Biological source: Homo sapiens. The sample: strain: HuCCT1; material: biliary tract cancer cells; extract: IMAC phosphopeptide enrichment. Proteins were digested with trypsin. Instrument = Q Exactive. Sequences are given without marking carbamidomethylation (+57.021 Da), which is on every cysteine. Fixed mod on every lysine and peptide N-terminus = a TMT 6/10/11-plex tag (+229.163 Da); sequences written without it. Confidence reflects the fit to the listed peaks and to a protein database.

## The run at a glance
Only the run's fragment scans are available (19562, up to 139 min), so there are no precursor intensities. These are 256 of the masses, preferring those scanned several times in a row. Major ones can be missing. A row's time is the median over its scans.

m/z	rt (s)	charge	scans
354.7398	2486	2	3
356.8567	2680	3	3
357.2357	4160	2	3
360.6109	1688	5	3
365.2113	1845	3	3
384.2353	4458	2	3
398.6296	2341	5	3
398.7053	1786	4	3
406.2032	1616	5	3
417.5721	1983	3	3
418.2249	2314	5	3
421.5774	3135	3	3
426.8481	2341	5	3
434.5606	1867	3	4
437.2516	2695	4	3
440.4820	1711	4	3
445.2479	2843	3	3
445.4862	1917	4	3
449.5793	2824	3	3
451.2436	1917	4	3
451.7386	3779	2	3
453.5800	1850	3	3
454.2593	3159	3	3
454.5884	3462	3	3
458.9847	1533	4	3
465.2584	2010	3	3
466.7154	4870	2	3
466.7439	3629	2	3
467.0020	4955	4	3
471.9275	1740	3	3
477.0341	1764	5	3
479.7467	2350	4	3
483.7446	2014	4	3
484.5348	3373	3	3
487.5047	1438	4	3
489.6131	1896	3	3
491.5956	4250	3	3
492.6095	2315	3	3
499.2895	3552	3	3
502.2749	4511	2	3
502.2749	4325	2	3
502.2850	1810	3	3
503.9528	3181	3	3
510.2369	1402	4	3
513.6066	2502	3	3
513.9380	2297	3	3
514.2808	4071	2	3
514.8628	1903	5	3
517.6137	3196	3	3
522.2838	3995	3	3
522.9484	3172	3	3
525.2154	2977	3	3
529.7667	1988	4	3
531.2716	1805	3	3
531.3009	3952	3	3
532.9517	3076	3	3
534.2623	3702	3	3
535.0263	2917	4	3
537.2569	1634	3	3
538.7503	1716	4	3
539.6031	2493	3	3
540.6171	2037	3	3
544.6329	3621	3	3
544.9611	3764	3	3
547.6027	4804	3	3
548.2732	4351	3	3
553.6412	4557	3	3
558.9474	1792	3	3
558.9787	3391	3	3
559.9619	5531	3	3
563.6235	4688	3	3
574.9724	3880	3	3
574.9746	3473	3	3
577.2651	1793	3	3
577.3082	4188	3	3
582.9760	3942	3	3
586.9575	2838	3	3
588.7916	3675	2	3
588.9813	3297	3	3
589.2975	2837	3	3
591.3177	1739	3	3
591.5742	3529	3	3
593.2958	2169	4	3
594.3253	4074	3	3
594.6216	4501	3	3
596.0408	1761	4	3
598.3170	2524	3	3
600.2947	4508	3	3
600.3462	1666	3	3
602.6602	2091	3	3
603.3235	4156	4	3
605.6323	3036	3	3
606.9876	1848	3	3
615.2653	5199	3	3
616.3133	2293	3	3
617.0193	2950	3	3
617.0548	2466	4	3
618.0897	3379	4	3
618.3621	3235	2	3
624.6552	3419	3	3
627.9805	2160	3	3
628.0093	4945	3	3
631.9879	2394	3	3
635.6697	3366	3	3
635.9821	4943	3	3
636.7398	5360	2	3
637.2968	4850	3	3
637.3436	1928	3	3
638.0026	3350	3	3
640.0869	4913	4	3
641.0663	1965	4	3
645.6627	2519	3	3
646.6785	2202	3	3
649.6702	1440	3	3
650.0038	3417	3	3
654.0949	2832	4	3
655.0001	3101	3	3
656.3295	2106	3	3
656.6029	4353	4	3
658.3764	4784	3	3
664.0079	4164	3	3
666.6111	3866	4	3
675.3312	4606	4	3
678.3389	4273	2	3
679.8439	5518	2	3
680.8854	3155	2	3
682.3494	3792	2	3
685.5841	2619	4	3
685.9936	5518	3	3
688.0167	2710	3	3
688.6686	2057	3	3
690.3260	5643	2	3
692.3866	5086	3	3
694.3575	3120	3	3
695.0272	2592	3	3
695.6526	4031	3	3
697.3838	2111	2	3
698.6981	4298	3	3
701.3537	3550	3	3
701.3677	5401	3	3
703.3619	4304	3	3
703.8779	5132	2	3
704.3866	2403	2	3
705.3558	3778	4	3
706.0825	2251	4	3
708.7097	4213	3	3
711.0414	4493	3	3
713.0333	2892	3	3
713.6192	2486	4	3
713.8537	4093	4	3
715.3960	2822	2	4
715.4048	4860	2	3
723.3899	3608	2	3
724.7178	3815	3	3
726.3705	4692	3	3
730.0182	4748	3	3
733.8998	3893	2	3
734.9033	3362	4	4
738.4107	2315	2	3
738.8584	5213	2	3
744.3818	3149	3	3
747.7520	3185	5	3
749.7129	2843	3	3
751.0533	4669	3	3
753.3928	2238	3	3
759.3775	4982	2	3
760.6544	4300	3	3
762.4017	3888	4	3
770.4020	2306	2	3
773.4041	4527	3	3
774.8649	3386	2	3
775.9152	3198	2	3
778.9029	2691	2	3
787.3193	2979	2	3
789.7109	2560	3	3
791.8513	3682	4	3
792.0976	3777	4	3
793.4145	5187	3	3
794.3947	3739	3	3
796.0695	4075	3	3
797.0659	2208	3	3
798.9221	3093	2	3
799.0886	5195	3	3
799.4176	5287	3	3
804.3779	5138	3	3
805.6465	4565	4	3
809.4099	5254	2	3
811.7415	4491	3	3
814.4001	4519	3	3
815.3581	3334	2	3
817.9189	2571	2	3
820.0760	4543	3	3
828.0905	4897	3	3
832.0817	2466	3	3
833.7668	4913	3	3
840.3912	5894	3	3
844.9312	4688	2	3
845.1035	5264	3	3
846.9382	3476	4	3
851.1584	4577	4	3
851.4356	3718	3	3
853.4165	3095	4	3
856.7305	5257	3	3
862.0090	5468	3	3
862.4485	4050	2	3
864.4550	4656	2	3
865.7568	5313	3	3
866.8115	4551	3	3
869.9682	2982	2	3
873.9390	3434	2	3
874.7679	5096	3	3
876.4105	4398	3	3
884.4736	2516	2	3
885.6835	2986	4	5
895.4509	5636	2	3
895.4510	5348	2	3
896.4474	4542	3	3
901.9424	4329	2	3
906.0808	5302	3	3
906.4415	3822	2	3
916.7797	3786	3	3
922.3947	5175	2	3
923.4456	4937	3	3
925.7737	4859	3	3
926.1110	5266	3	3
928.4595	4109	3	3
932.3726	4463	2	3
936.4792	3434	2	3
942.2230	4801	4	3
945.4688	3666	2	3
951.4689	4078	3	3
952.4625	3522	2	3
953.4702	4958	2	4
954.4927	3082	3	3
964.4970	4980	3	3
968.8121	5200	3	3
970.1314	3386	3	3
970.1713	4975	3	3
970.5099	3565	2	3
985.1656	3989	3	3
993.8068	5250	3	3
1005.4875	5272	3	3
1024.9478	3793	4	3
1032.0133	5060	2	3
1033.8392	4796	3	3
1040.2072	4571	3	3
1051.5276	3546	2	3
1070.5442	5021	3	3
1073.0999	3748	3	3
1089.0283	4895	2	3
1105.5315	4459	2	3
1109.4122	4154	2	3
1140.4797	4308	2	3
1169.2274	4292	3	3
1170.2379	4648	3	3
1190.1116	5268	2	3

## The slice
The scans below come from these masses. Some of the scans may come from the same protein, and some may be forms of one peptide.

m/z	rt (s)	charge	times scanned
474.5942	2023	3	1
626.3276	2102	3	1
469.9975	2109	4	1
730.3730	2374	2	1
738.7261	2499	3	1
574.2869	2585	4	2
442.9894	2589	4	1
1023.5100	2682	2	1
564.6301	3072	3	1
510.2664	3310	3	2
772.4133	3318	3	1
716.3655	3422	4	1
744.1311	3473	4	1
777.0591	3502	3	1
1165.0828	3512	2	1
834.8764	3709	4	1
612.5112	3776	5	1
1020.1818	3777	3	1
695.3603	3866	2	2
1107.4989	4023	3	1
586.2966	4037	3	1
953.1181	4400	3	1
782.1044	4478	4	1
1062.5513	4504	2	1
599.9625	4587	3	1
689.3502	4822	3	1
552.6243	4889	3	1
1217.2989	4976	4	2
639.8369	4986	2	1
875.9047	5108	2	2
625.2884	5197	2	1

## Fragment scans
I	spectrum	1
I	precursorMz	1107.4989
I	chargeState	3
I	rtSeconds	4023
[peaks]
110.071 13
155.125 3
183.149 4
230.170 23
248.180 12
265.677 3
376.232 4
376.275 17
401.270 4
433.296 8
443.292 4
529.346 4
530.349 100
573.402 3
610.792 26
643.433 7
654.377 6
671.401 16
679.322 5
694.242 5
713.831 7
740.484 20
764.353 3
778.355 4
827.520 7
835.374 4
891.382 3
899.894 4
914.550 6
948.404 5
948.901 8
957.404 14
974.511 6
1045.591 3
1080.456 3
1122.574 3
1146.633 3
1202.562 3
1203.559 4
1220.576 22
What each peak is: y1 = 376.28, y2 = 433.30, y3 = 530.35, y3 2+ = 265.68, y4 = 643.43, y5 = 740.48, y6 = 827.52, y7 = 914.55, y8 = 1045.59, y9 = 1146.63, b2 = 443.29, b4 = 671.40, b7 = 974.51, b9 = 1220.58, b9 2+ = 610.79, b10 2+ = 679.32, b4-NH3 = 654.38, b9-H2O = 1202.56, b9-NH3 = 1203.56, b11-H3PO4 2+ = 713.83, b12-H3PO4 2+ = 778.36, b13-H3PO4 2+ = 835.37, b14-H3PO4 2+ = 899.89, b15-H3PO4 2+ = 957.40, H immonium = 110.07, whole tag = 230.17
Proposed sequence: GRLDSSEMDHS(+79.97)ENEDYTMSSPLPGK
Probability: 99%
Protein: Sister chromatid cohesion protein PDS5 homolog B (PDS5B, Q9NTI5)

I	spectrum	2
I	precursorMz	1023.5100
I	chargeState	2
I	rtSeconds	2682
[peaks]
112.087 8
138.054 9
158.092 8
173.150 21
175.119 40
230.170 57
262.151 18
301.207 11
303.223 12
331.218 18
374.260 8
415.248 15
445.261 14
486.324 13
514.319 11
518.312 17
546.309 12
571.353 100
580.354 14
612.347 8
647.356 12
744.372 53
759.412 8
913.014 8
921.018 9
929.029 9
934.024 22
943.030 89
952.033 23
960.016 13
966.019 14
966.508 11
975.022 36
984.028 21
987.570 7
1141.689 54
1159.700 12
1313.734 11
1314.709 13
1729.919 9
What each peak is: y1 = 175.12, y6 = 612.35, y7 = 759.41, b1 = 301.21, b2 = 415.25, b3 = 514.32, y1-NH3 = 158.09, a3 = 486.32, R-NH3 immonium = 112.09, whole tag = 230.17
Proposed sequence: ANVSS(+79.97)PHREFPPATAR
Probability: 50%
Competing matches: ANVS(+79.97)SPHREFPPATAR (40%)
Protein: Proteasome inhibitor PI31 subunit (PSMF1, Q92530)

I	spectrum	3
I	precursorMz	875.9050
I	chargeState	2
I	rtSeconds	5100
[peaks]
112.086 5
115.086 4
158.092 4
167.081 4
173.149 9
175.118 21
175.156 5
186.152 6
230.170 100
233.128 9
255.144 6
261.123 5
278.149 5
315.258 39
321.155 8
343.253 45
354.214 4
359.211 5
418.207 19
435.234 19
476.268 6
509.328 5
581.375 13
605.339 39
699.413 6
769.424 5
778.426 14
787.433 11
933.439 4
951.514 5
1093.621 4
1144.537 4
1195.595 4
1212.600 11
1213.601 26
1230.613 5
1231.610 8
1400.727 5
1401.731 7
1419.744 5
What each peak is: y1 = 175.12, y3 = 435.23, y5 = 605.34, b1 = 343.25, y1-NH3 = 158.09, y2-NH3 = 321.16, y3-NH3 = 418.21, y9-H3PO4 = 933.44, b3-H3PO4 = 509.33, a1 = 315.26, internal PY-CO = 233.13, internal PY = 261.12, R-NH3 immonium = 112.09, whole tag = 230.17
Proposed sequence: LPS(+79.97)LS(+79.97)GSDGIPYR
Probability: 55%
Competing matches: LPS(+79.97)LSGS(+79.97)DGIPYR (40%)
Protein: Ephrin type-A receptor 1 (EPHA1, P21709)

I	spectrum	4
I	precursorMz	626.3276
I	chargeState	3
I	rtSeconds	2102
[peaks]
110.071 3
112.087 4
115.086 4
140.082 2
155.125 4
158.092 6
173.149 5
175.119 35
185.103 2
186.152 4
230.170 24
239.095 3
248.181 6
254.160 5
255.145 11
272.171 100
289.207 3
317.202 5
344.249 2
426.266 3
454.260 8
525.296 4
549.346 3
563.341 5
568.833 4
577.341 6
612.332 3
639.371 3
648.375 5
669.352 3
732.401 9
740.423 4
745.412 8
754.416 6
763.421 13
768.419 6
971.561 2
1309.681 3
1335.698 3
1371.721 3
What each peak is: y1 = 175.12, y2 = 272.17, b1 = 317.20, b2 = 454.26, b3 = 525.30, b4 = 612.33, b5 = 669.35, b6 = 768.42, b7 2+ = 563.34, y1-NH3 = 158.09, y2-H2O = 254.16, y2-NH3 = 255.15, b9-H3PO4 2+ = 648.38, b11-H3PO4 2+ = 754.42, a1 = 289.21, a2 = 426.27, a6 = 740.42, H immonium = 110.07, R-NH3 immonium = 112.09, whole tag = 230.17
Proposed sequence: SHASGVKTS(+79.97)PDPR
Probability: 85%
Competing matches: SHASGVKT(+79.97)SPDPR (10%)
Protein: Lysine-rich nucleolar protein 1 (KNOP1, Q1ED39)

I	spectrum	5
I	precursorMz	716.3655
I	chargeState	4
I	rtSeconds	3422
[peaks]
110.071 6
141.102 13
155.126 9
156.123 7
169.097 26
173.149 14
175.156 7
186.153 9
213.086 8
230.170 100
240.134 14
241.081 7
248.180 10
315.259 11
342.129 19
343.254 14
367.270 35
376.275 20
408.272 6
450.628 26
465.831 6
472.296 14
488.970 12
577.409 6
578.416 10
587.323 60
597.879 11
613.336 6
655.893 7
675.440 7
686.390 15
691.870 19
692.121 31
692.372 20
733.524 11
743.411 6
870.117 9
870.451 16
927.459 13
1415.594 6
What each peak is: y1 = 376.28, y2 2+ = 367.27, y6 2+ = 675.44, y6 3+ = 450.63, y7 3+ = 488.97, y10 3+ = 613.34, b1 = 343.25, b2 = 472.30, b3 = 587.32, b4 = 686.39, b5 = 743.41, b7-H3PO4 = 927.46, b11-H3PO4 = 1415.59, a1 = 315.26, precursor-H3PO4 4+ = 691.87, whole tag = 230.17, precursor-H3PO4 4+ M+1 = 692.12, precursor-H3PO4 4+ M+2 = 692.37
Proposed sequence: IEDVGS(+79.97)DEEDDSGKDKK
Probability: 98%
Protein: Heat shock protein HSP 90-beta (HSP90AB1, P08238) (or a close relative)

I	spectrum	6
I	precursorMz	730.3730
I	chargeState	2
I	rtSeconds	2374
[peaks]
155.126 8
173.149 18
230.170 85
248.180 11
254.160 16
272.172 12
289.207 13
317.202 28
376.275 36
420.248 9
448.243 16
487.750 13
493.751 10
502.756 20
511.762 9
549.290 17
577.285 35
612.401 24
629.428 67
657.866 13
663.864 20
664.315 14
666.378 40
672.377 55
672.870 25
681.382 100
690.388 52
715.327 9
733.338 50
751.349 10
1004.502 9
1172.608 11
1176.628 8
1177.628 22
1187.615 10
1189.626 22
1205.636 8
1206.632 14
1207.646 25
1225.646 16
What each peak is: y1 = 376.28, y3 = 629.43, b1 = 317.20, b2 = 448.24, b3 = 577.29, b4 = 664.32, y3-NH3 = 612.40, b5-H3PO4 = 733.34, b7-H3PO4 2+ = 493.75, a1 = 289.21, a2 = 420.25, a3 = 549.29, precursor-H3PO4 2+ = 681.38, internal PR = 254.16, whole tag = 230.17
Proposed sequence: SMESS(+79.97)PRK
Probability: 99%
Protein: Lysine-rich nucleolar protein 1 (KNOP1, Q1ED39)

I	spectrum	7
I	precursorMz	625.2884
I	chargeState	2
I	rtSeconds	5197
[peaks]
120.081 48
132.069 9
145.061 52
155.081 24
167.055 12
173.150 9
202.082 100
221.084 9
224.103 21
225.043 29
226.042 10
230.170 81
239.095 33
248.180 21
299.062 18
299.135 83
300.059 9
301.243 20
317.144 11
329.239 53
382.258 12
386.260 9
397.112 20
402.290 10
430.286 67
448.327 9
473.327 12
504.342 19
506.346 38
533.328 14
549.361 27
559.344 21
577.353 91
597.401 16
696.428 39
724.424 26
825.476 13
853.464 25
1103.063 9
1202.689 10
What each peak is: y3 = 300.06, y4 = 397.11, b1 = 329.24, b2 = 430.29, b3 = 577.35, b4 = 724.42, b5 = 853.46, y2-H3PO4 = 145.06, y3-H3PO4 = 202.08, y4-H3PO4 = 299.14, b3-H2O = 559.34, a1 = 301.24, a2 = 402.29, a3 = 549.36, a4 = 696.43, a5 = 825.48, internal PG = 155.08, F immonium = 120.08, whole tag = 230.17
Proposed sequence: VTFFEPGS(+79.97)G
Probability: 99%
Protein: Double-stranded RNA-binding protein Staufen homolog 1 (STAU1, O95793)

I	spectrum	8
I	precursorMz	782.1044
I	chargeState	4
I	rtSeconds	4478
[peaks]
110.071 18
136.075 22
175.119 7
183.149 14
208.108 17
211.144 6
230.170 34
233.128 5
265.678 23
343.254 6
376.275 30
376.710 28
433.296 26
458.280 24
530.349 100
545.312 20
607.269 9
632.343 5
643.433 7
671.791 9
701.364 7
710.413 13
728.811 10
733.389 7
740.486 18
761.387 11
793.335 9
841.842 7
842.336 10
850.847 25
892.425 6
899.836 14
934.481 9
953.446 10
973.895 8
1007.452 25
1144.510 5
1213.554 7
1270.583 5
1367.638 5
What each peak is: y1 = 376.28, y2 = 433.30, y3 = 530.35, y3 2+ = 265.68, y4 = 643.43, y5 = 740.49, b1 = 343.25, b2 = 458.28, b3 = 545.31, b4 = 632.34, b5 = 761.39, b6 = 892.43, b7 = 1007.45, b8 = 1144.51, b13 2+ = 899.84, b9-H3PO4 2+ = 607.27, b10-H3PO4 2+ = 671.79, b11-H3PO4 2+ = 728.81, b12-H3PO4 2+ = 793.34, b13-H3PO4 2+ = 850.85, a5 = 733.39, internal PL-CO = 183.15, internal PL = 211.14, H immonium = 110.07, Y immonium = 136.08, whole tag = 230.17
Proposed sequence: LDSSEMDHS(+79.97)ENEDYTM(+15.99)SSPLPGK with an M+2 precursor
Probability: 99%
Protein: Sister chromatid cohesion protein PDS5 homolog B (PDS5B, Q9NTI5)

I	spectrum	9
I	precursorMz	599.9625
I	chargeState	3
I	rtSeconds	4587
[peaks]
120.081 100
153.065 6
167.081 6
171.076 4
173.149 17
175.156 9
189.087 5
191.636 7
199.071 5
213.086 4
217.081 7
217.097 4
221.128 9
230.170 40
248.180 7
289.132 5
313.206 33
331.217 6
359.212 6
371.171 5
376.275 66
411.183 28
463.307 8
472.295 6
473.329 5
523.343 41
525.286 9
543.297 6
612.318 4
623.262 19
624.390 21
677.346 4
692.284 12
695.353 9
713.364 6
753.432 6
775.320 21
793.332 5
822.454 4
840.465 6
What each peak is: y1 = 376.28, y2 = 523.34, y3 = 624.39, y4 = 753.43, y5 = 840.47, b1 = 411.18, b3 = 623.26, y5-H2O = 822.45, b3-H3PO4 = 525.29, b4-H3PO4 = 612.32, b4-H2O = 692.28, b5-H3PO4 = 713.36, b5-H2O = 793.33, internal ST-H2O = 171.08, internal ST = 189.09, internal SE-H2O = 199.07, internal PD = 213.09, internal SE = 217.08, F immonium = 120.08, whole tag = 230.17
Proposed sequence: T(+79.97)PDSTFSETFK
Probability: 99%
Protein: Grainyhead-like protein 1 homolog (GRHL1, Q9NZI5)

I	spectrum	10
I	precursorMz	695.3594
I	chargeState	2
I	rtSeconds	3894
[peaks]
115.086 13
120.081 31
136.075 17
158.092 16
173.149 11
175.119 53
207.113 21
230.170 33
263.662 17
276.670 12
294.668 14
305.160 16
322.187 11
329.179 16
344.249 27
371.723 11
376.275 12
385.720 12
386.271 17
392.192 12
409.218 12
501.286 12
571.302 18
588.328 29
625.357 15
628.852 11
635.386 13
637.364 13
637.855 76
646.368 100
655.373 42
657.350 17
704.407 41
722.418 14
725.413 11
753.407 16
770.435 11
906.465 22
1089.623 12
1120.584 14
What each peak is: y1 = 175.12, y2 = 322.19, y3 = 409.22, y5 = 635.39, b1 = 386.27, b3 = 588.33, y1-NH3 = 158.09, y2-NH3 = 305.16, y3-NH3 = 392.19, y6-H3PO4 = 704.41, y8-H3PO4 = 906.47, b3-NH3 = 571.30, b4-H3PO4 = 657.35, b4-H3PO4 2+ = 329.18, b5-H3PO4 = 770.44, b5-H3PO4 2+ = 385.72, precursor-H3PO4 2+ = 646.37, F immonium = 120.08, whole tag = 230.17
Proposed sequence: RSDS(+79.97)LLSFR
Probability: 99%
Protein: Cdc42 effector protein 1 (CDC42EP1, Q00587)

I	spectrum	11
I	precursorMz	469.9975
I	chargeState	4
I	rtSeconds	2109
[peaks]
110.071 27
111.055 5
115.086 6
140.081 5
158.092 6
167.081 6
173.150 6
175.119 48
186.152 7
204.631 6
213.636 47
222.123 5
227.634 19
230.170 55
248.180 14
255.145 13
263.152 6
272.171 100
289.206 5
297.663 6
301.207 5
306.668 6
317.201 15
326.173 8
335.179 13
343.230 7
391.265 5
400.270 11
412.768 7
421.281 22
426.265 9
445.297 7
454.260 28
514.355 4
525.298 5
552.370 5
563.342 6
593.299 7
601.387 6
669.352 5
Same neutral mass as scan 4, at another charge and at about the same time. Recurring here: scan 4's b1, b2, b3, b5, b7 2+, y1 and y2.
What each peak is: y1 = 175.12, y2 = 272.17, b1 = 317.20, b2 = 454.26, b2 2+ = 227.63, b3 = 525.30, b3 2+ = 263.15, b4 2+ = 306.67, b5 = 669.35, b5 2+ = 335.18, b7 2+ = 563.34, y1-NH3 = 158.09, y2-NH3 = 255.15, b4-H2O 2+ = 297.66, b5-H2O 2+ = 326.17, a1 = 289.21, a2 = 426.27, internal GVK = 514.36, internal SGVK = 601.39, H immonium = 110.07, whole tag = 230.17
Proposed sequence: SHASGVKTS(+79.97)PDPR
Probability: 90%
Competing matches: SHASGVKT(+79.97)SPDPR (10%)
Protein: Lysine-rich nucleolar protein 1 (KNOP1, Q1ED39)

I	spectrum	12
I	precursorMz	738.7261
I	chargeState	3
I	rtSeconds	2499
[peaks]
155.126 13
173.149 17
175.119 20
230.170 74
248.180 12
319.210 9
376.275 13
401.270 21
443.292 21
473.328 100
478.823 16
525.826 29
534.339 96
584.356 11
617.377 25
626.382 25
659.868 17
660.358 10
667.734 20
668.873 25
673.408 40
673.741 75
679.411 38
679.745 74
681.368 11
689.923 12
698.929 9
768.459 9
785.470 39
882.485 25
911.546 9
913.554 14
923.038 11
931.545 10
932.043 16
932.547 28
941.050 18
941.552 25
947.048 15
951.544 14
What each peak is: y1 = 376.28, y2 = 473.33, y5 = 785.47, b2 = 443.29, y3-NH3 = 584.36, y5-NH3 = 768.46, y7-H3PO4 = 951.54, b6-H3PO4 2+ = 534.34, whole tag = 230.17
Proposed sequence: GRPSKT(+79.97)PS(+79.97)PSQPK
Probability: 75%
Competing matches: GRPS(+79.97)KTPS(+79.97)PSQPK (10%)
Protein: Sister chromatid cohesion protein PDS5 homolog B (PDS5B, Q9NTI5)

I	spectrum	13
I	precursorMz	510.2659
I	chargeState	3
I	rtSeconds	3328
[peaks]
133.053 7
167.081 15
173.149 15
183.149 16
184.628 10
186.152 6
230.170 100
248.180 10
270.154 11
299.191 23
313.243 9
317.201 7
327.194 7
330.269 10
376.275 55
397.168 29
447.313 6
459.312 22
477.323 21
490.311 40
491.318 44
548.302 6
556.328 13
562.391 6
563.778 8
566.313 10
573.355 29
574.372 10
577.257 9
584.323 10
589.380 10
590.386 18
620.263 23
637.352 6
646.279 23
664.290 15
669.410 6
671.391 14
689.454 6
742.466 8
What each peak is: no ion series assigned
Proposed sequence: unidentified

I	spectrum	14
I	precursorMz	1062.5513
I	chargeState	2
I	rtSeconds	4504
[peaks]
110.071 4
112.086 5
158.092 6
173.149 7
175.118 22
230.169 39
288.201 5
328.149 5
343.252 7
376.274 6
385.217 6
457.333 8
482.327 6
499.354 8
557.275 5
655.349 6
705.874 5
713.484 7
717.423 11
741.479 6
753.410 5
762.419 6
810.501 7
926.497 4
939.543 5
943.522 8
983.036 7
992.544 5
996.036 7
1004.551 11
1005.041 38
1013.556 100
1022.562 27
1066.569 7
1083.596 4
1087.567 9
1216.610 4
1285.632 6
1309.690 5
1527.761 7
What each peak is: y1 = 175.12, y2 = 288.20, y6 = 717.42, y8 = 943.52, y10 = 1087.57, y11 = 1216.61, b1 = 343.25, b2 = 499.35, b4 = 741.48, y1-NH3 = 158.09, y3-NH3 = 385.22, y8-NH3 = 926.50, y12-H3PO4 = 1285.63, y14-H3PO4 = 1527.76, b2-NH3 = 482.33, b5-H3PO4 = 810.50, b6-H3PO4 = 939.54, b8-H3PO4 = 1083.60, b10-H3PO4 = 1309.69, b10-H3PO4 2+ = 655.35, b11-H3PO4 2+ = 705.87, b12-H3PO4 2+ = 762.42, a4 = 713.48, precursor-H3PO4 2+ = 1013.56, internal PET = 328.15, R-NH3 immonium = 112.09, whole tag = 230.17
Proposed sequence: LRLES(+79.97)EGSPETLTNLR
Probability: 98%
Protein: Very-long-chain (3R)-3-hydroxyacyl-CoA dehydratase 3 (HACD3, Q9P035)

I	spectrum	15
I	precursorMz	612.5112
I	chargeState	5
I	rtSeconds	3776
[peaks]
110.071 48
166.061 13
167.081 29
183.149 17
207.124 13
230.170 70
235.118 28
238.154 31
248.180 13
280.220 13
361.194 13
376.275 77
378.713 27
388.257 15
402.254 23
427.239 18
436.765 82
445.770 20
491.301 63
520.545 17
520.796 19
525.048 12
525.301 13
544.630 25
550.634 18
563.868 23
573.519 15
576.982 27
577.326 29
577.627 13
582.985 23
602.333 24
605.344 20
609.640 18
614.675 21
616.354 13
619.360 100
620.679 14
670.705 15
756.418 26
What each peak is: y1 = 376.28, y2 = 491.30, y3 = 619.36, y4 = 756.42, y4 2+ = 378.71, y5 2+ = 427.24, b3 2+ = 402.25, b11 3+ = 609.64, y3-NH3 = 602.33, y9-H3PO4 2+ = 616.35, b4-H3PO4 2+ = 436.77, internal PH-CO = 207.12, internal PH = 235.12, H immonium = 110.07, whole tag = 230.17
Proposed sequence: KSES(+79.97)PFRETEPLVS(+79.97)PHQDK
Probability: 80%
Competing matches: KSESPFRET(+79.97)EPLVS(+79.97)PHQDK (5%); KSES(+79.97)PFRET(+79.97)EPLVSPHQDK (5%)
Protein: Histone-lysine N-methyltransferase SETD2 (SETD2, Q9BYW2)

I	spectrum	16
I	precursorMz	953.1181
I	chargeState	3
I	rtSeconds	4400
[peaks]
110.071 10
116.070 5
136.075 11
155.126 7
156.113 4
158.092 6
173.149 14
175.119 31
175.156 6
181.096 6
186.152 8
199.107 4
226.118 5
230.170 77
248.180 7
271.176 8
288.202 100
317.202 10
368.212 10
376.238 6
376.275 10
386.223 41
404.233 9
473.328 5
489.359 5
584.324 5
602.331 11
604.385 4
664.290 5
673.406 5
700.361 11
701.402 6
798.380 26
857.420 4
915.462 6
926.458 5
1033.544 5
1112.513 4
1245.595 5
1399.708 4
What each peak is: y1 = 175.12, y2 = 288.20, y6 = 798.38, y9 = 1399.71, y9 2+ = 700.36, b1 = 317.20, b2 = 404.23, b4 = 602.33, b5 = 701.40, y1-NH3 = 158.09, y2-NH3 = 271.18, b2-H2O = 386.22, b4-H2O = 584.32, a2 = 376.24, a5 = 673.41, internal PT-H2O = 181.10, internal PT = 199.11, internal PTDKED = 915.46, Y immonium = 136.08, whole tag = 230.17
Proposed sequence: SSPTVYNS(+79.97)PTDKEDYMTDLR
Probability: 60%
Competing matches: SSPTVY(+79.97)NSPTDKEDYMTDLR (20%); SSPTVYNSPT(+79.97)DKEDYMTDLR (5%)
Protein: Transmembrane protein 209 (TMEM209, Q96SK2)

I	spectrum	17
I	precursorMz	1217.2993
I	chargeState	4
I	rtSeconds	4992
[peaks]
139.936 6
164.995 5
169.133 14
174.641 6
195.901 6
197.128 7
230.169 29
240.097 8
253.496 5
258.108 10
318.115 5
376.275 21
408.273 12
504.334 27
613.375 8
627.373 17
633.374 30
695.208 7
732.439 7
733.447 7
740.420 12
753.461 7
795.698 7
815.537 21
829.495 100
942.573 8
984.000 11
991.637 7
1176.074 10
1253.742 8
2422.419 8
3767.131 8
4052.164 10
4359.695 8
What each peak is: no ion series assigned
Proposed sequence: none found

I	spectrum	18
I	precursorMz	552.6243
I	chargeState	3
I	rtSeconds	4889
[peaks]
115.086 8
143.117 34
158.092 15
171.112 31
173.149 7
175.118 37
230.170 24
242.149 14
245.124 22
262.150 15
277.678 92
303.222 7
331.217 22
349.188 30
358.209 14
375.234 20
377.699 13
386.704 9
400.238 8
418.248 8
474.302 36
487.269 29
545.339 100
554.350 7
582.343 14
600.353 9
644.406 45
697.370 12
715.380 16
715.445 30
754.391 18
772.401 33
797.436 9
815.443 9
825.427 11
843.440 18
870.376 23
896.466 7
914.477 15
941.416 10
What each peak is: y1 = 175.12, y2 = 262.15, y3 = 375.23, y4 = 474.30, y5 = 545.34, y6 = 644.41, y7 = 715.45, b1 = 331.22, b2 = 418.25, b6 = 870.38, b7 = 941.42, y1-NH3 = 158.09, y2-NH3 = 245.12, y3-NH3 = 358.21, b2-H2O = 400.24, b3-H3PO4 = 487.27, b4-H3PO4 = 600.35, b5-H3PO4 = 715.38, b6-H3PO4 = 772.40, b7-H3PO4 = 843.44, b8-H3PO4 = 914.48, a1 = 303.22, internal AV-CO = 143.12, internal AV = 171.11, internal AAV = 242.15, whole tag = 230.17
Proposed sequence: TSS(+79.97)LDGAAVAVLSR
Probability: 95%
Competing matches: TS(+79.97)SLDGAAVAVLSR (5%)
Protein: Rho GTPase-activating protein 22 (ARHGAP22, Q7Z5H3)

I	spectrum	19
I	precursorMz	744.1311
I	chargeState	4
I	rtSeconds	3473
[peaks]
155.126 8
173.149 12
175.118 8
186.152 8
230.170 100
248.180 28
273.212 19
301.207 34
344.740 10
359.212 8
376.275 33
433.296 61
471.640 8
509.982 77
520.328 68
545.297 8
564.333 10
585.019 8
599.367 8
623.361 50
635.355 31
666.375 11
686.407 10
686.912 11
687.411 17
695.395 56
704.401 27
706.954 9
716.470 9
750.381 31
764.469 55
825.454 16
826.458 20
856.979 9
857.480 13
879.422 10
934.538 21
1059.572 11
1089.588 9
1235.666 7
What each peak is: y1 = 376.28, y2 = 433.30, y3 = 520.33, y4 = 635.36, y5 = 750.38, y6 = 879.42, b1 = 359.21, b2 = 716.47, b6 2+ = 706.95, b6 3+ = 471.64, b7 2+ = 764.47, b7 3+ = 509.98, b11-H3PO4 2+ = 934.54, whole tag = 230.17
Proposed sequence: EKPKIEDVGS(+79.97)DEEDDSGK
Probability: 99%
Protein: Heat shock protein HSP 90-beta (HSP90AB1, P08238) (or a close relative)

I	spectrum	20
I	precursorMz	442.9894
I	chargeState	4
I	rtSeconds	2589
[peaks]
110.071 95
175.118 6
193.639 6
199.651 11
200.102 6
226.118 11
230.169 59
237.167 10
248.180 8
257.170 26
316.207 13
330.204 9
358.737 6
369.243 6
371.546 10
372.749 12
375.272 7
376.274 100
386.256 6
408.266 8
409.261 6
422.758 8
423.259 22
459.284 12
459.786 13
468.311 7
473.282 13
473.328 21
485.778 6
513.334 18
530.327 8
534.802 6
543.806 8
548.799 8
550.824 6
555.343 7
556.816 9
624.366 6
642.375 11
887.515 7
What each peak is: y1 = 376.27, y2 = 513.33, y2 2+ = 257.17, b1 2+ = 193.64, b4 2+ = 330.20, b6 = 887.52, b2-NH3 = 468.31, b3-NH3 = 555.34, b4-NH3 = 642.38, b7-H3PO4 2+ = 485.78, H immonium = 110.07, whole tag = 230.17
Proposed sequence: RVSSLDT(+79.97)STHK
Probability: 80%
Competing matches: RVSSLDTS(+79.97)THK (10%); RVSSLDTST(+79.97)HK (5%)
Protein: ATP-dependent RNA helicase DDX50 (DDX50, Q9BQ39)

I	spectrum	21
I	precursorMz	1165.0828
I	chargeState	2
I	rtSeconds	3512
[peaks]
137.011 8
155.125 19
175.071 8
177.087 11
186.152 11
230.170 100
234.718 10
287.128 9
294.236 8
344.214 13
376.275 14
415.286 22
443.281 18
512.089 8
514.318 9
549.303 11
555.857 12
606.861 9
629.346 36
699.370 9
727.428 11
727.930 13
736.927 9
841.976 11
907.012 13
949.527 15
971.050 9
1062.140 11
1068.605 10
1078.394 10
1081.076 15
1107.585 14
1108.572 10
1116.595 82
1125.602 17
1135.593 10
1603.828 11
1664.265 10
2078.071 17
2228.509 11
What each peak is: y2 = 177.09, y10 = 1135.59, b2 = 344.21, b3 = 443.28, b4 = 514.32, b5 = 629.35, b10-H3PO4 2+ = 727.43, a3 = 415.29, whole tag = 230.17, b10-H3PO4 2+ M+1 = 727.93
Proposed sequence: GGVADS(+79.97)RELKPMASGASSA
Probability: 85%
Protein: Choline transporter-like protein 1 (SLC44A1, Q8WWI5)

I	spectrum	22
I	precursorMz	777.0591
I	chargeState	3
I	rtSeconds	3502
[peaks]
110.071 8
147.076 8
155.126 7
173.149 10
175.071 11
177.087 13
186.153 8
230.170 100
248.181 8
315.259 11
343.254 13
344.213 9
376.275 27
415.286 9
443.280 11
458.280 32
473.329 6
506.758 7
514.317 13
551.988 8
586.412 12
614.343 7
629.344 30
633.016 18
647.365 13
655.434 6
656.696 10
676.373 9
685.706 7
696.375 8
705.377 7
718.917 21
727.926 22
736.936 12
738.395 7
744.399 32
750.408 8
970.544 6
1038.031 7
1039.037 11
What each peak is: y2 = 177.09, b2 = 344.21, b3 = 443.28, b4 = 514.32, b5 = 629.34, b10-NH3 2+ = 727.93, a3 = 415.29, precursor-H3PO4 3+ = 744.40, whole tag = 230.17
Proposed sequence: GGVADSRELKPMASGAS(+79.97)SA
Probability: 40%
Competing matches: GGVADSRELKPMAS(+79.97)GASSA (30%); GGVADS(+79.97)RELKPMASGASSA (10%); GGVADSRELKPMASGASS(+79.97)A (5%)
Protein: Choline transporter-like protein 1 (SLC44A1, Q8WWI5)

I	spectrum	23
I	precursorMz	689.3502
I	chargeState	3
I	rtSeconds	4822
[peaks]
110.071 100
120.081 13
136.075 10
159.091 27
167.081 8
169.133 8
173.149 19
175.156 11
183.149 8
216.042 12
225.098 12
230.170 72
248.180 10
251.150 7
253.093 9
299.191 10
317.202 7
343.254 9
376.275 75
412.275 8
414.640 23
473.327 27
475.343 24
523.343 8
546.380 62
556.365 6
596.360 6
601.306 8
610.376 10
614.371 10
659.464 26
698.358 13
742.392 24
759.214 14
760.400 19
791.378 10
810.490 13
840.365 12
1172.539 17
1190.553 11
What each peak is: y1 = 376.28, y2 = 475.34, y3 = 546.38, y4 = 659.46, b1 = 317.20, b5 = 840.37, b2-H2O = 412.28, b5-H3PO4 = 742.39, b8-H3PO4 = 1172.54, internal DH-CO = 225.10, internal HL = 251.15, internal DH = 253.09, H immonium = 110.07, W immonium = 159.09, whole tag = 230.17
Proposed sequence: SLT(+79.97)NDWEDHLAVK
Probability: 80%
Competing matches: S(+79.97)LTNDWEDHLAVK (20%)
Protein: Heat shock protein HSP 90-beta (HSP90AB1, P08238) (or a close relative)

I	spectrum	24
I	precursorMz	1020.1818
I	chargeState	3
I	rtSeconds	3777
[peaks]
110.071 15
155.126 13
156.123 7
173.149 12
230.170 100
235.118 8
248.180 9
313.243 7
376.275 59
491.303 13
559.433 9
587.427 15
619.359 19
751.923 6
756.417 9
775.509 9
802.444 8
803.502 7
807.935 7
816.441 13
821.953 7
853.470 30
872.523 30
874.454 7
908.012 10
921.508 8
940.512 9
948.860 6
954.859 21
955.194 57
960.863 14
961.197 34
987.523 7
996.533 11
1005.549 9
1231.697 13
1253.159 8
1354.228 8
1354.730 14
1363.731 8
What each peak is: y1 = 376.28, y2 = 491.30, y3 = 619.36, y4 = 756.42, y5 = 853.47, b1 = 587.43, b3 = 803.50, y9-H3PO4 = 1231.70, b4-H3PO4 = 872.52, b9-H3PO4 2+ = 751.92, b10-H3PO4 2+ = 816.44, b12-H3PO4 2+ = 921.51, a1 = 559.43, a3 = 775.51, precursor-H3PO4 3+ = 987.52, internal PH = 235.12, H immonium = 110.07, whole tag = 230.17
Proposed sequence: KSES(+79.97)PFRETEPLVS(+79.97)PHQDK
Probability: 90%
Competing matches: KSESPFRET(+79.97)EPLVS(+79.97)PHQDK (5%)
Protein: Histone-lysine N-methyltransferase SETD2 (SETD2, Q9BYW2)

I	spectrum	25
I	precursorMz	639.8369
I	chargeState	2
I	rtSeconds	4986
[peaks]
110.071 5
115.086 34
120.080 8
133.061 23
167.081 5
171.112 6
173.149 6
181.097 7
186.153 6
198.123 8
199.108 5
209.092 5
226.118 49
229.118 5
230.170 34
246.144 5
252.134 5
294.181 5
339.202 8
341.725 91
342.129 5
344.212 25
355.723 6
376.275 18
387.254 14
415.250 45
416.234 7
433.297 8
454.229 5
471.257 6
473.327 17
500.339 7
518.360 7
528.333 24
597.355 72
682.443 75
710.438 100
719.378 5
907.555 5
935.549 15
What each peak is: y1 = 133.06, y2 = 246.14, y4 = 471.26, b1 = 344.21, b2 = 415.25, b3 = 528.33, y2-NH3 = 229.12, y4-NH3 = 454.23, b4-H3PO4 = 597.36, b5-H3PO4 = 710.44, b7-H3PO4 = 935.55, a2 = 387.25, a3 = 500.34, internal PQ-CO = 198.12, internal PQ = 226.12, internal LPQ = 339.20, whole tag = 230.17
Proposed sequence: NAIS(+79.97)LPQLN
Probability: 99%
Protein: Cdc42 effector protein 1 (CDC42EP1, Q00587)

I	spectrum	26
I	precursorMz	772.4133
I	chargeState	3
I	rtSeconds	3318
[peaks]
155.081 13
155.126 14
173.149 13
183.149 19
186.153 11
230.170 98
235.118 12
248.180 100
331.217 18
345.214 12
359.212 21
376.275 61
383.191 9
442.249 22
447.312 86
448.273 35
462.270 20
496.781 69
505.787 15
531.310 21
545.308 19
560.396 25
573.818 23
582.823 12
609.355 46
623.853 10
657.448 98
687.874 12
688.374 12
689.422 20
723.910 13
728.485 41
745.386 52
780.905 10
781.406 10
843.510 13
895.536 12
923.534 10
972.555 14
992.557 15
What each peak is: no ion series assigned
Proposed sequence: none found

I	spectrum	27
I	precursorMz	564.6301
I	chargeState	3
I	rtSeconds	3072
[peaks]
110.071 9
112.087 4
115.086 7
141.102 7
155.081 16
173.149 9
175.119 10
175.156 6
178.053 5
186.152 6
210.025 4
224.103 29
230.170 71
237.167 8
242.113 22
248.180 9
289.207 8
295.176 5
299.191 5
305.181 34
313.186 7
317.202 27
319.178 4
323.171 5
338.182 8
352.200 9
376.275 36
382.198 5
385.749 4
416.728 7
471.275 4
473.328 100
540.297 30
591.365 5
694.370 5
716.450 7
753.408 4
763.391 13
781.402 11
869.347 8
What each peak is: y1 = 376.28, y2 = 473.33, y2 2+ = 237.17, y5 = 716.45, b1 = 317.20, b3 = 471.28, b4-H3PO4 = 540.30, b6-H3PO4 = 694.37, b7-H3PO4 = 781.40, a1 = 289.21, internal PG = 155.08, internal PGS-H2O = 224.10, internal PGS = 242.11, whole tag = 230.17
Proposed sequence: SPGS(+79.97)PGSPGSVPK
Probability: 95%
Protein: Serine/threonine-protein phosphatase 4 regulatory subunit 3A (PPP4R3A, Q6IN85)

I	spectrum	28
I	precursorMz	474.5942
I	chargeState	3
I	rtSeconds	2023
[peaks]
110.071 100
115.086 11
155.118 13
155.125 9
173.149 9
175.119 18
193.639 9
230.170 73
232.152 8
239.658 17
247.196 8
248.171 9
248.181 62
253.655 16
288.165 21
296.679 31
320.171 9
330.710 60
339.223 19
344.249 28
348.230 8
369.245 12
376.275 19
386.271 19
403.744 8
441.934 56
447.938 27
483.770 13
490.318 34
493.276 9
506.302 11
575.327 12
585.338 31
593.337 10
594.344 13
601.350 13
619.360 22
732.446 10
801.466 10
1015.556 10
What each peak is: y1 = 376.28, y2 = 490.32, y3 = 619.36, y4 = 732.45, b1 = 386.27, b1 2+ = 193.64, y3-H2O = 601.35, y5-H3PO4 = 801.47, b2-NH3 = 506.30, b2-NH3 2+ = 253.66, b3-H3PO4 2+ = 296.68, precursor-H3PO4 3+ = 441.93, H immonium = 110.07, whole tag = 230.17
Proposed sequence: RHS(+79.97)LENK
Probability: 99%
Protein: Isoform 4 of Citron Rho-interacting kinase (CIT, O14578-4)

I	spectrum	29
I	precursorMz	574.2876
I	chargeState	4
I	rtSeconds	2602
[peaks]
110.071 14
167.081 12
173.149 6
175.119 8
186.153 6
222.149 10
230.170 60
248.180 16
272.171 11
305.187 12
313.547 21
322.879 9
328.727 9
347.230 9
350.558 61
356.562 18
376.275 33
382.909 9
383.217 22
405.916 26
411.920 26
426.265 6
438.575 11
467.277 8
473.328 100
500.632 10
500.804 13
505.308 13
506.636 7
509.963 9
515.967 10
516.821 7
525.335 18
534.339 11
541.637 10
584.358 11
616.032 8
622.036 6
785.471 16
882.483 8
What each peak is: y1 = 376.28, y2 = 473.33, y5 = 785.47, b2 2+ = 222.15, y3-NH3 = 584.36, b2-NH3 = 426.27, b4-H3PO4 2+ = 305.19, whole tag = 230.17
Proposed sequence: GRPS(+79.97)KT(+79.97)PS(+79.97)PSQPK
Probability: 65%
Competing matches: GRPS(+79.97)KTPS(+79.97)PS(+79.97)QPK (10%)
Protein: Sister chromatid cohesion protein PDS5 homolog B (PDS5B, Q9NTI5), if the peptide is right

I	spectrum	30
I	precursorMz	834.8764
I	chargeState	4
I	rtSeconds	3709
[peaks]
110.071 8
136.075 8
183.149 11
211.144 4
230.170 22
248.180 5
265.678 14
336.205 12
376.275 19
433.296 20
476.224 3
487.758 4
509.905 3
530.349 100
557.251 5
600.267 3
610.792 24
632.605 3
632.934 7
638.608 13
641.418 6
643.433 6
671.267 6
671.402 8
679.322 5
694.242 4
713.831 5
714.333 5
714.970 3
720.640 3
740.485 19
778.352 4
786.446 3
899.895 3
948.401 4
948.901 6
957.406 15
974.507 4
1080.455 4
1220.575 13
Compared with scan 1, the neutral mass is about 16.00 Da heavier. Shared peaks include scan 1's b9 2+, b10 2+, y1, y2, y3, y3 2+, y4 and y5.
What each peak is: y1 = 376.28, y2 = 433.30, y3 = 530.35, y3 2+ = 265.68, y4 = 643.43, y5 = 740.49, b4 = 671.40, b4 2+ = 336.21, b7 = 974.51, b7 2+ = 487.76, b9 = 1220.58, b9 2+ = 610.79, b10 2+ = 679.32, b15 3+ = 671.27, b11-H3PO4 2+ = 713.83, b12-H3PO4 2+ = 778.35, b14-H3PO4 2+ = 899.90, b15-H3PO4 2+ = 957.41, internal PL-CO = 183.15, internal PL = 211.14, H immonium = 110.07, Y immonium = 136.08, whole tag = 230.17, b11-H3PO4 2+ M+1 = 714.33
Proposed sequence: GRLDSSEMDHS(+79.97)ENEDYTM(+15.99)SSPLPGK
Probability: 99%
Protein: Sister chromatid cohesion protein PDS5 homolog B (PDS5B, Q9NTI5)

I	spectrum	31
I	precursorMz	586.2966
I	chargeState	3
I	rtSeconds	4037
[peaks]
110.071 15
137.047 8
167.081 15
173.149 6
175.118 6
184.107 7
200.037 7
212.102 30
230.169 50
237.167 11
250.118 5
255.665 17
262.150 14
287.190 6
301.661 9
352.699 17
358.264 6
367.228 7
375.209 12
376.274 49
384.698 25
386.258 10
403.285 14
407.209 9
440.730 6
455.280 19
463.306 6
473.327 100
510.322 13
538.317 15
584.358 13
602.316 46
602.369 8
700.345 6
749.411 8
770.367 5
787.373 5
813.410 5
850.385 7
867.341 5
What each peak is: y1 = 376.27, y2 = 473.33, y2 2+ = 237.17, y3 = 602.37, b1 = 287.19, b2 = 386.26, y3-H2O = 584.36, b3-H3PO4 = 455.28, b4-H3PO4 = 602.32, b6-H3PO4 = 813.41, a2 = 358.26, internal PN-CO = 184.11, internal PN = 212.10, whole tag = 230.17
Proposed sequence: GVS(+79.97)M(+15.99)PNMLEPK
Probability: 99%
Protein: Actin-binding LIM protein 1 (ABLIM1, O14639)

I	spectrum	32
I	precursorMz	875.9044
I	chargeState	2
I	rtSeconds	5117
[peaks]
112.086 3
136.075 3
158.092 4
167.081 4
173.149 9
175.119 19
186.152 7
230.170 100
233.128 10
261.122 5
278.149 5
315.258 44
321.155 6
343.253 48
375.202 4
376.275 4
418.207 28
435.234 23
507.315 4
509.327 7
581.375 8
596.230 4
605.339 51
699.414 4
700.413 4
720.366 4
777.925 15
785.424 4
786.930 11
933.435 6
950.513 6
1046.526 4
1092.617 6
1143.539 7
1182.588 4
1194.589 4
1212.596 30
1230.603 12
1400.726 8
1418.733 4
What each peak is: y1 = 175.12, y3 = 435.23, y5 = 605.34, y6 = 720.37, b1 = 343.25, y1-NH3 = 158.09, y2-NH3 = 321.16, y3-NH3 = 418.21, y9-H3PO4 = 933.44, y10-H3PO4 = 1046.53, b3-H3PO4 = 509.33, a1 = 315.26, internal PY-CO = 233.13, internal PY = 261.12, R-NH3 immonium = 112.09, Y immonium = 136.08, whole tag = 230.17
Proposed sequence: LPS(+79.97)LS(+79.97)GSDGIPYR
Probability: 55%
Competing matches: LPS(+79.97)LSGS(+79.97)DGIPYR (40%)
Protein: Ephrin type-A receptor 1 (EPHA1, P21709)

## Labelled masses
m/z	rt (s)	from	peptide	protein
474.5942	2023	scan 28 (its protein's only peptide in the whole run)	RHS(+79.97)LENK	CIT (rests on one peptide)
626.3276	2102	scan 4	SHASGVKTS(+79.97)PDPR (site uncertain)	KNOP1
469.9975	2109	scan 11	SHASGVKTS(+79.97)PDPR (site uncertain)	KNOP1
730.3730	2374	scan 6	SMESS(+79.97)PRK	KNOP1
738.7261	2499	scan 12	GRPSKT(+79.97)PS(+79.97)PSQPK (site uncertain)	PDS5B
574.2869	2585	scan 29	GRPS(+79.97)KT(+79.97)PS(+79.97)PSQPK (uncertain)	PDS5B, if the peptide is right
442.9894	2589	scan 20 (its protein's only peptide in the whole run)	RVSSLDT(+79.97)STHK (site uncertain)	DDX50 (rests on one peptide)
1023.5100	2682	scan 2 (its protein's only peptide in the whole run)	ANVSS(+79.97)PHREFPPATAR (site uncertain)	PSMF1 (rests on one peptide)
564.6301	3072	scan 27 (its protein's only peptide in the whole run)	SPGS(+79.97)PGSPGSVPK	PPP4R3A (rests on one peptide)
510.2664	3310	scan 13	unlabelled	-
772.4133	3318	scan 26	unlabelled	-
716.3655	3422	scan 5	IEDVGS(+79.97)DEEDDSGKDKK	HSP90AB1 (or a close relative)
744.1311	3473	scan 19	EKPKIEDVGS(+79.97)DEEDDSGK	HSP90AB1 (or a close relative)
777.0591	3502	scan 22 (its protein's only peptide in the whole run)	GGVADSRELKPMASGAS(+79.97)SA (site uncertain)	SLC44A1 (rests on one peptide)
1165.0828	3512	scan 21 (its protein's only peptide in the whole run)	GGVADS(+79.97)RELKPMASGASSA	SLC44A1 (rests on one peptide)
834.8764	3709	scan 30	GRLDSSEMDHS(+79.97)ENEDYTM(+15.99)SSPLPGK	PDS5B
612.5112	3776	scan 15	KSES(+79.97)PFRETEPLVS(+79.97)PHQDK (site uncertain)	SETD2
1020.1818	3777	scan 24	KSES(+79.97)PFRETEPLVS(+79.97)PHQDK (site uncertain)	SETD2
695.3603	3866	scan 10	RSDS(+79.97)LLSFR	CDC42EP1
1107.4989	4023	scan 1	GRLDSSEMDHS(+79.97)ENEDYTMSSPLPGK	PDS5B
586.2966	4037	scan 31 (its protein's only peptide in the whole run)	GVS(+79.97)M(+15.99)PNMLEPK	ABLIM1 (rests on one peptide)
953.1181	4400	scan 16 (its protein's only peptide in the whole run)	SSPTVYNS(+79.97)PTDKEDYMTDLR (site uncertain)	TMEM209 (rests on one peptide)
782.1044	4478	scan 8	LDSSEMDHS(+79.97)ENEDYTM(+15.99)SSPLPGK with an M+2 precursor	PDS5B
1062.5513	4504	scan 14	LRLES(+79.97)EGSPETLTNLR	HACD3
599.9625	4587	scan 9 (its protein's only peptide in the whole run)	T(+79.97)PDSTFSETFK	GRHL1 (rests on one peptide)
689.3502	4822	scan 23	SLT(+79.97)NDWEDHLAVK (site uncertain)	HSP90AB1 (or a close relative)
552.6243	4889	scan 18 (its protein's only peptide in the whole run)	TSS(+79.97)LDGAAVAVLSR (site uncertain)	ARHGAP22 (rests on one peptide)
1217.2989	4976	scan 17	unlabelled	-
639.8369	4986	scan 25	NAIS(+79.97)LPQLN	CDC42EP1
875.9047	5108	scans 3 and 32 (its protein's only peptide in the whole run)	LPS(+79.97)LS(+79.97)GSDGIPYR (site uncertain)	EPHA1 (rests on one peptide)
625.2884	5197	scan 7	VTFFEPGS(+79.97)G	STAU1

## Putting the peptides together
- Scans 1, 8, 12 and 30: 3 peptides of Sister chromatid cohesion protein PDS5 homolog B (PDS5B, Q9NTI5). These scans cover residues 1172-1196 and 1376-1388 of its 1447 residues. Scan 29 may belong here too.
- Scans 4, 6 and 11: 2 peptides of Lysine-rich nucleolar protein 1 (KNOP1, Q1ED39). These scans cover residues 124-136 and 234-241 of its 458 residues.
- Scans 5, 19 and 23: 3 peptides of Heat shock protein HSP 90-beta (HSP90AB1, P08238). These scans cover residues 246-266 and 307-319 of its 724 residues. Each could also come from a close relative.
- Scans 10 and 25: 2 peptides of Cdc42 effector protein 1 (CDC42EP1, Q00587). These scans cover residues 118-126 and 189-197 of its 391 residues.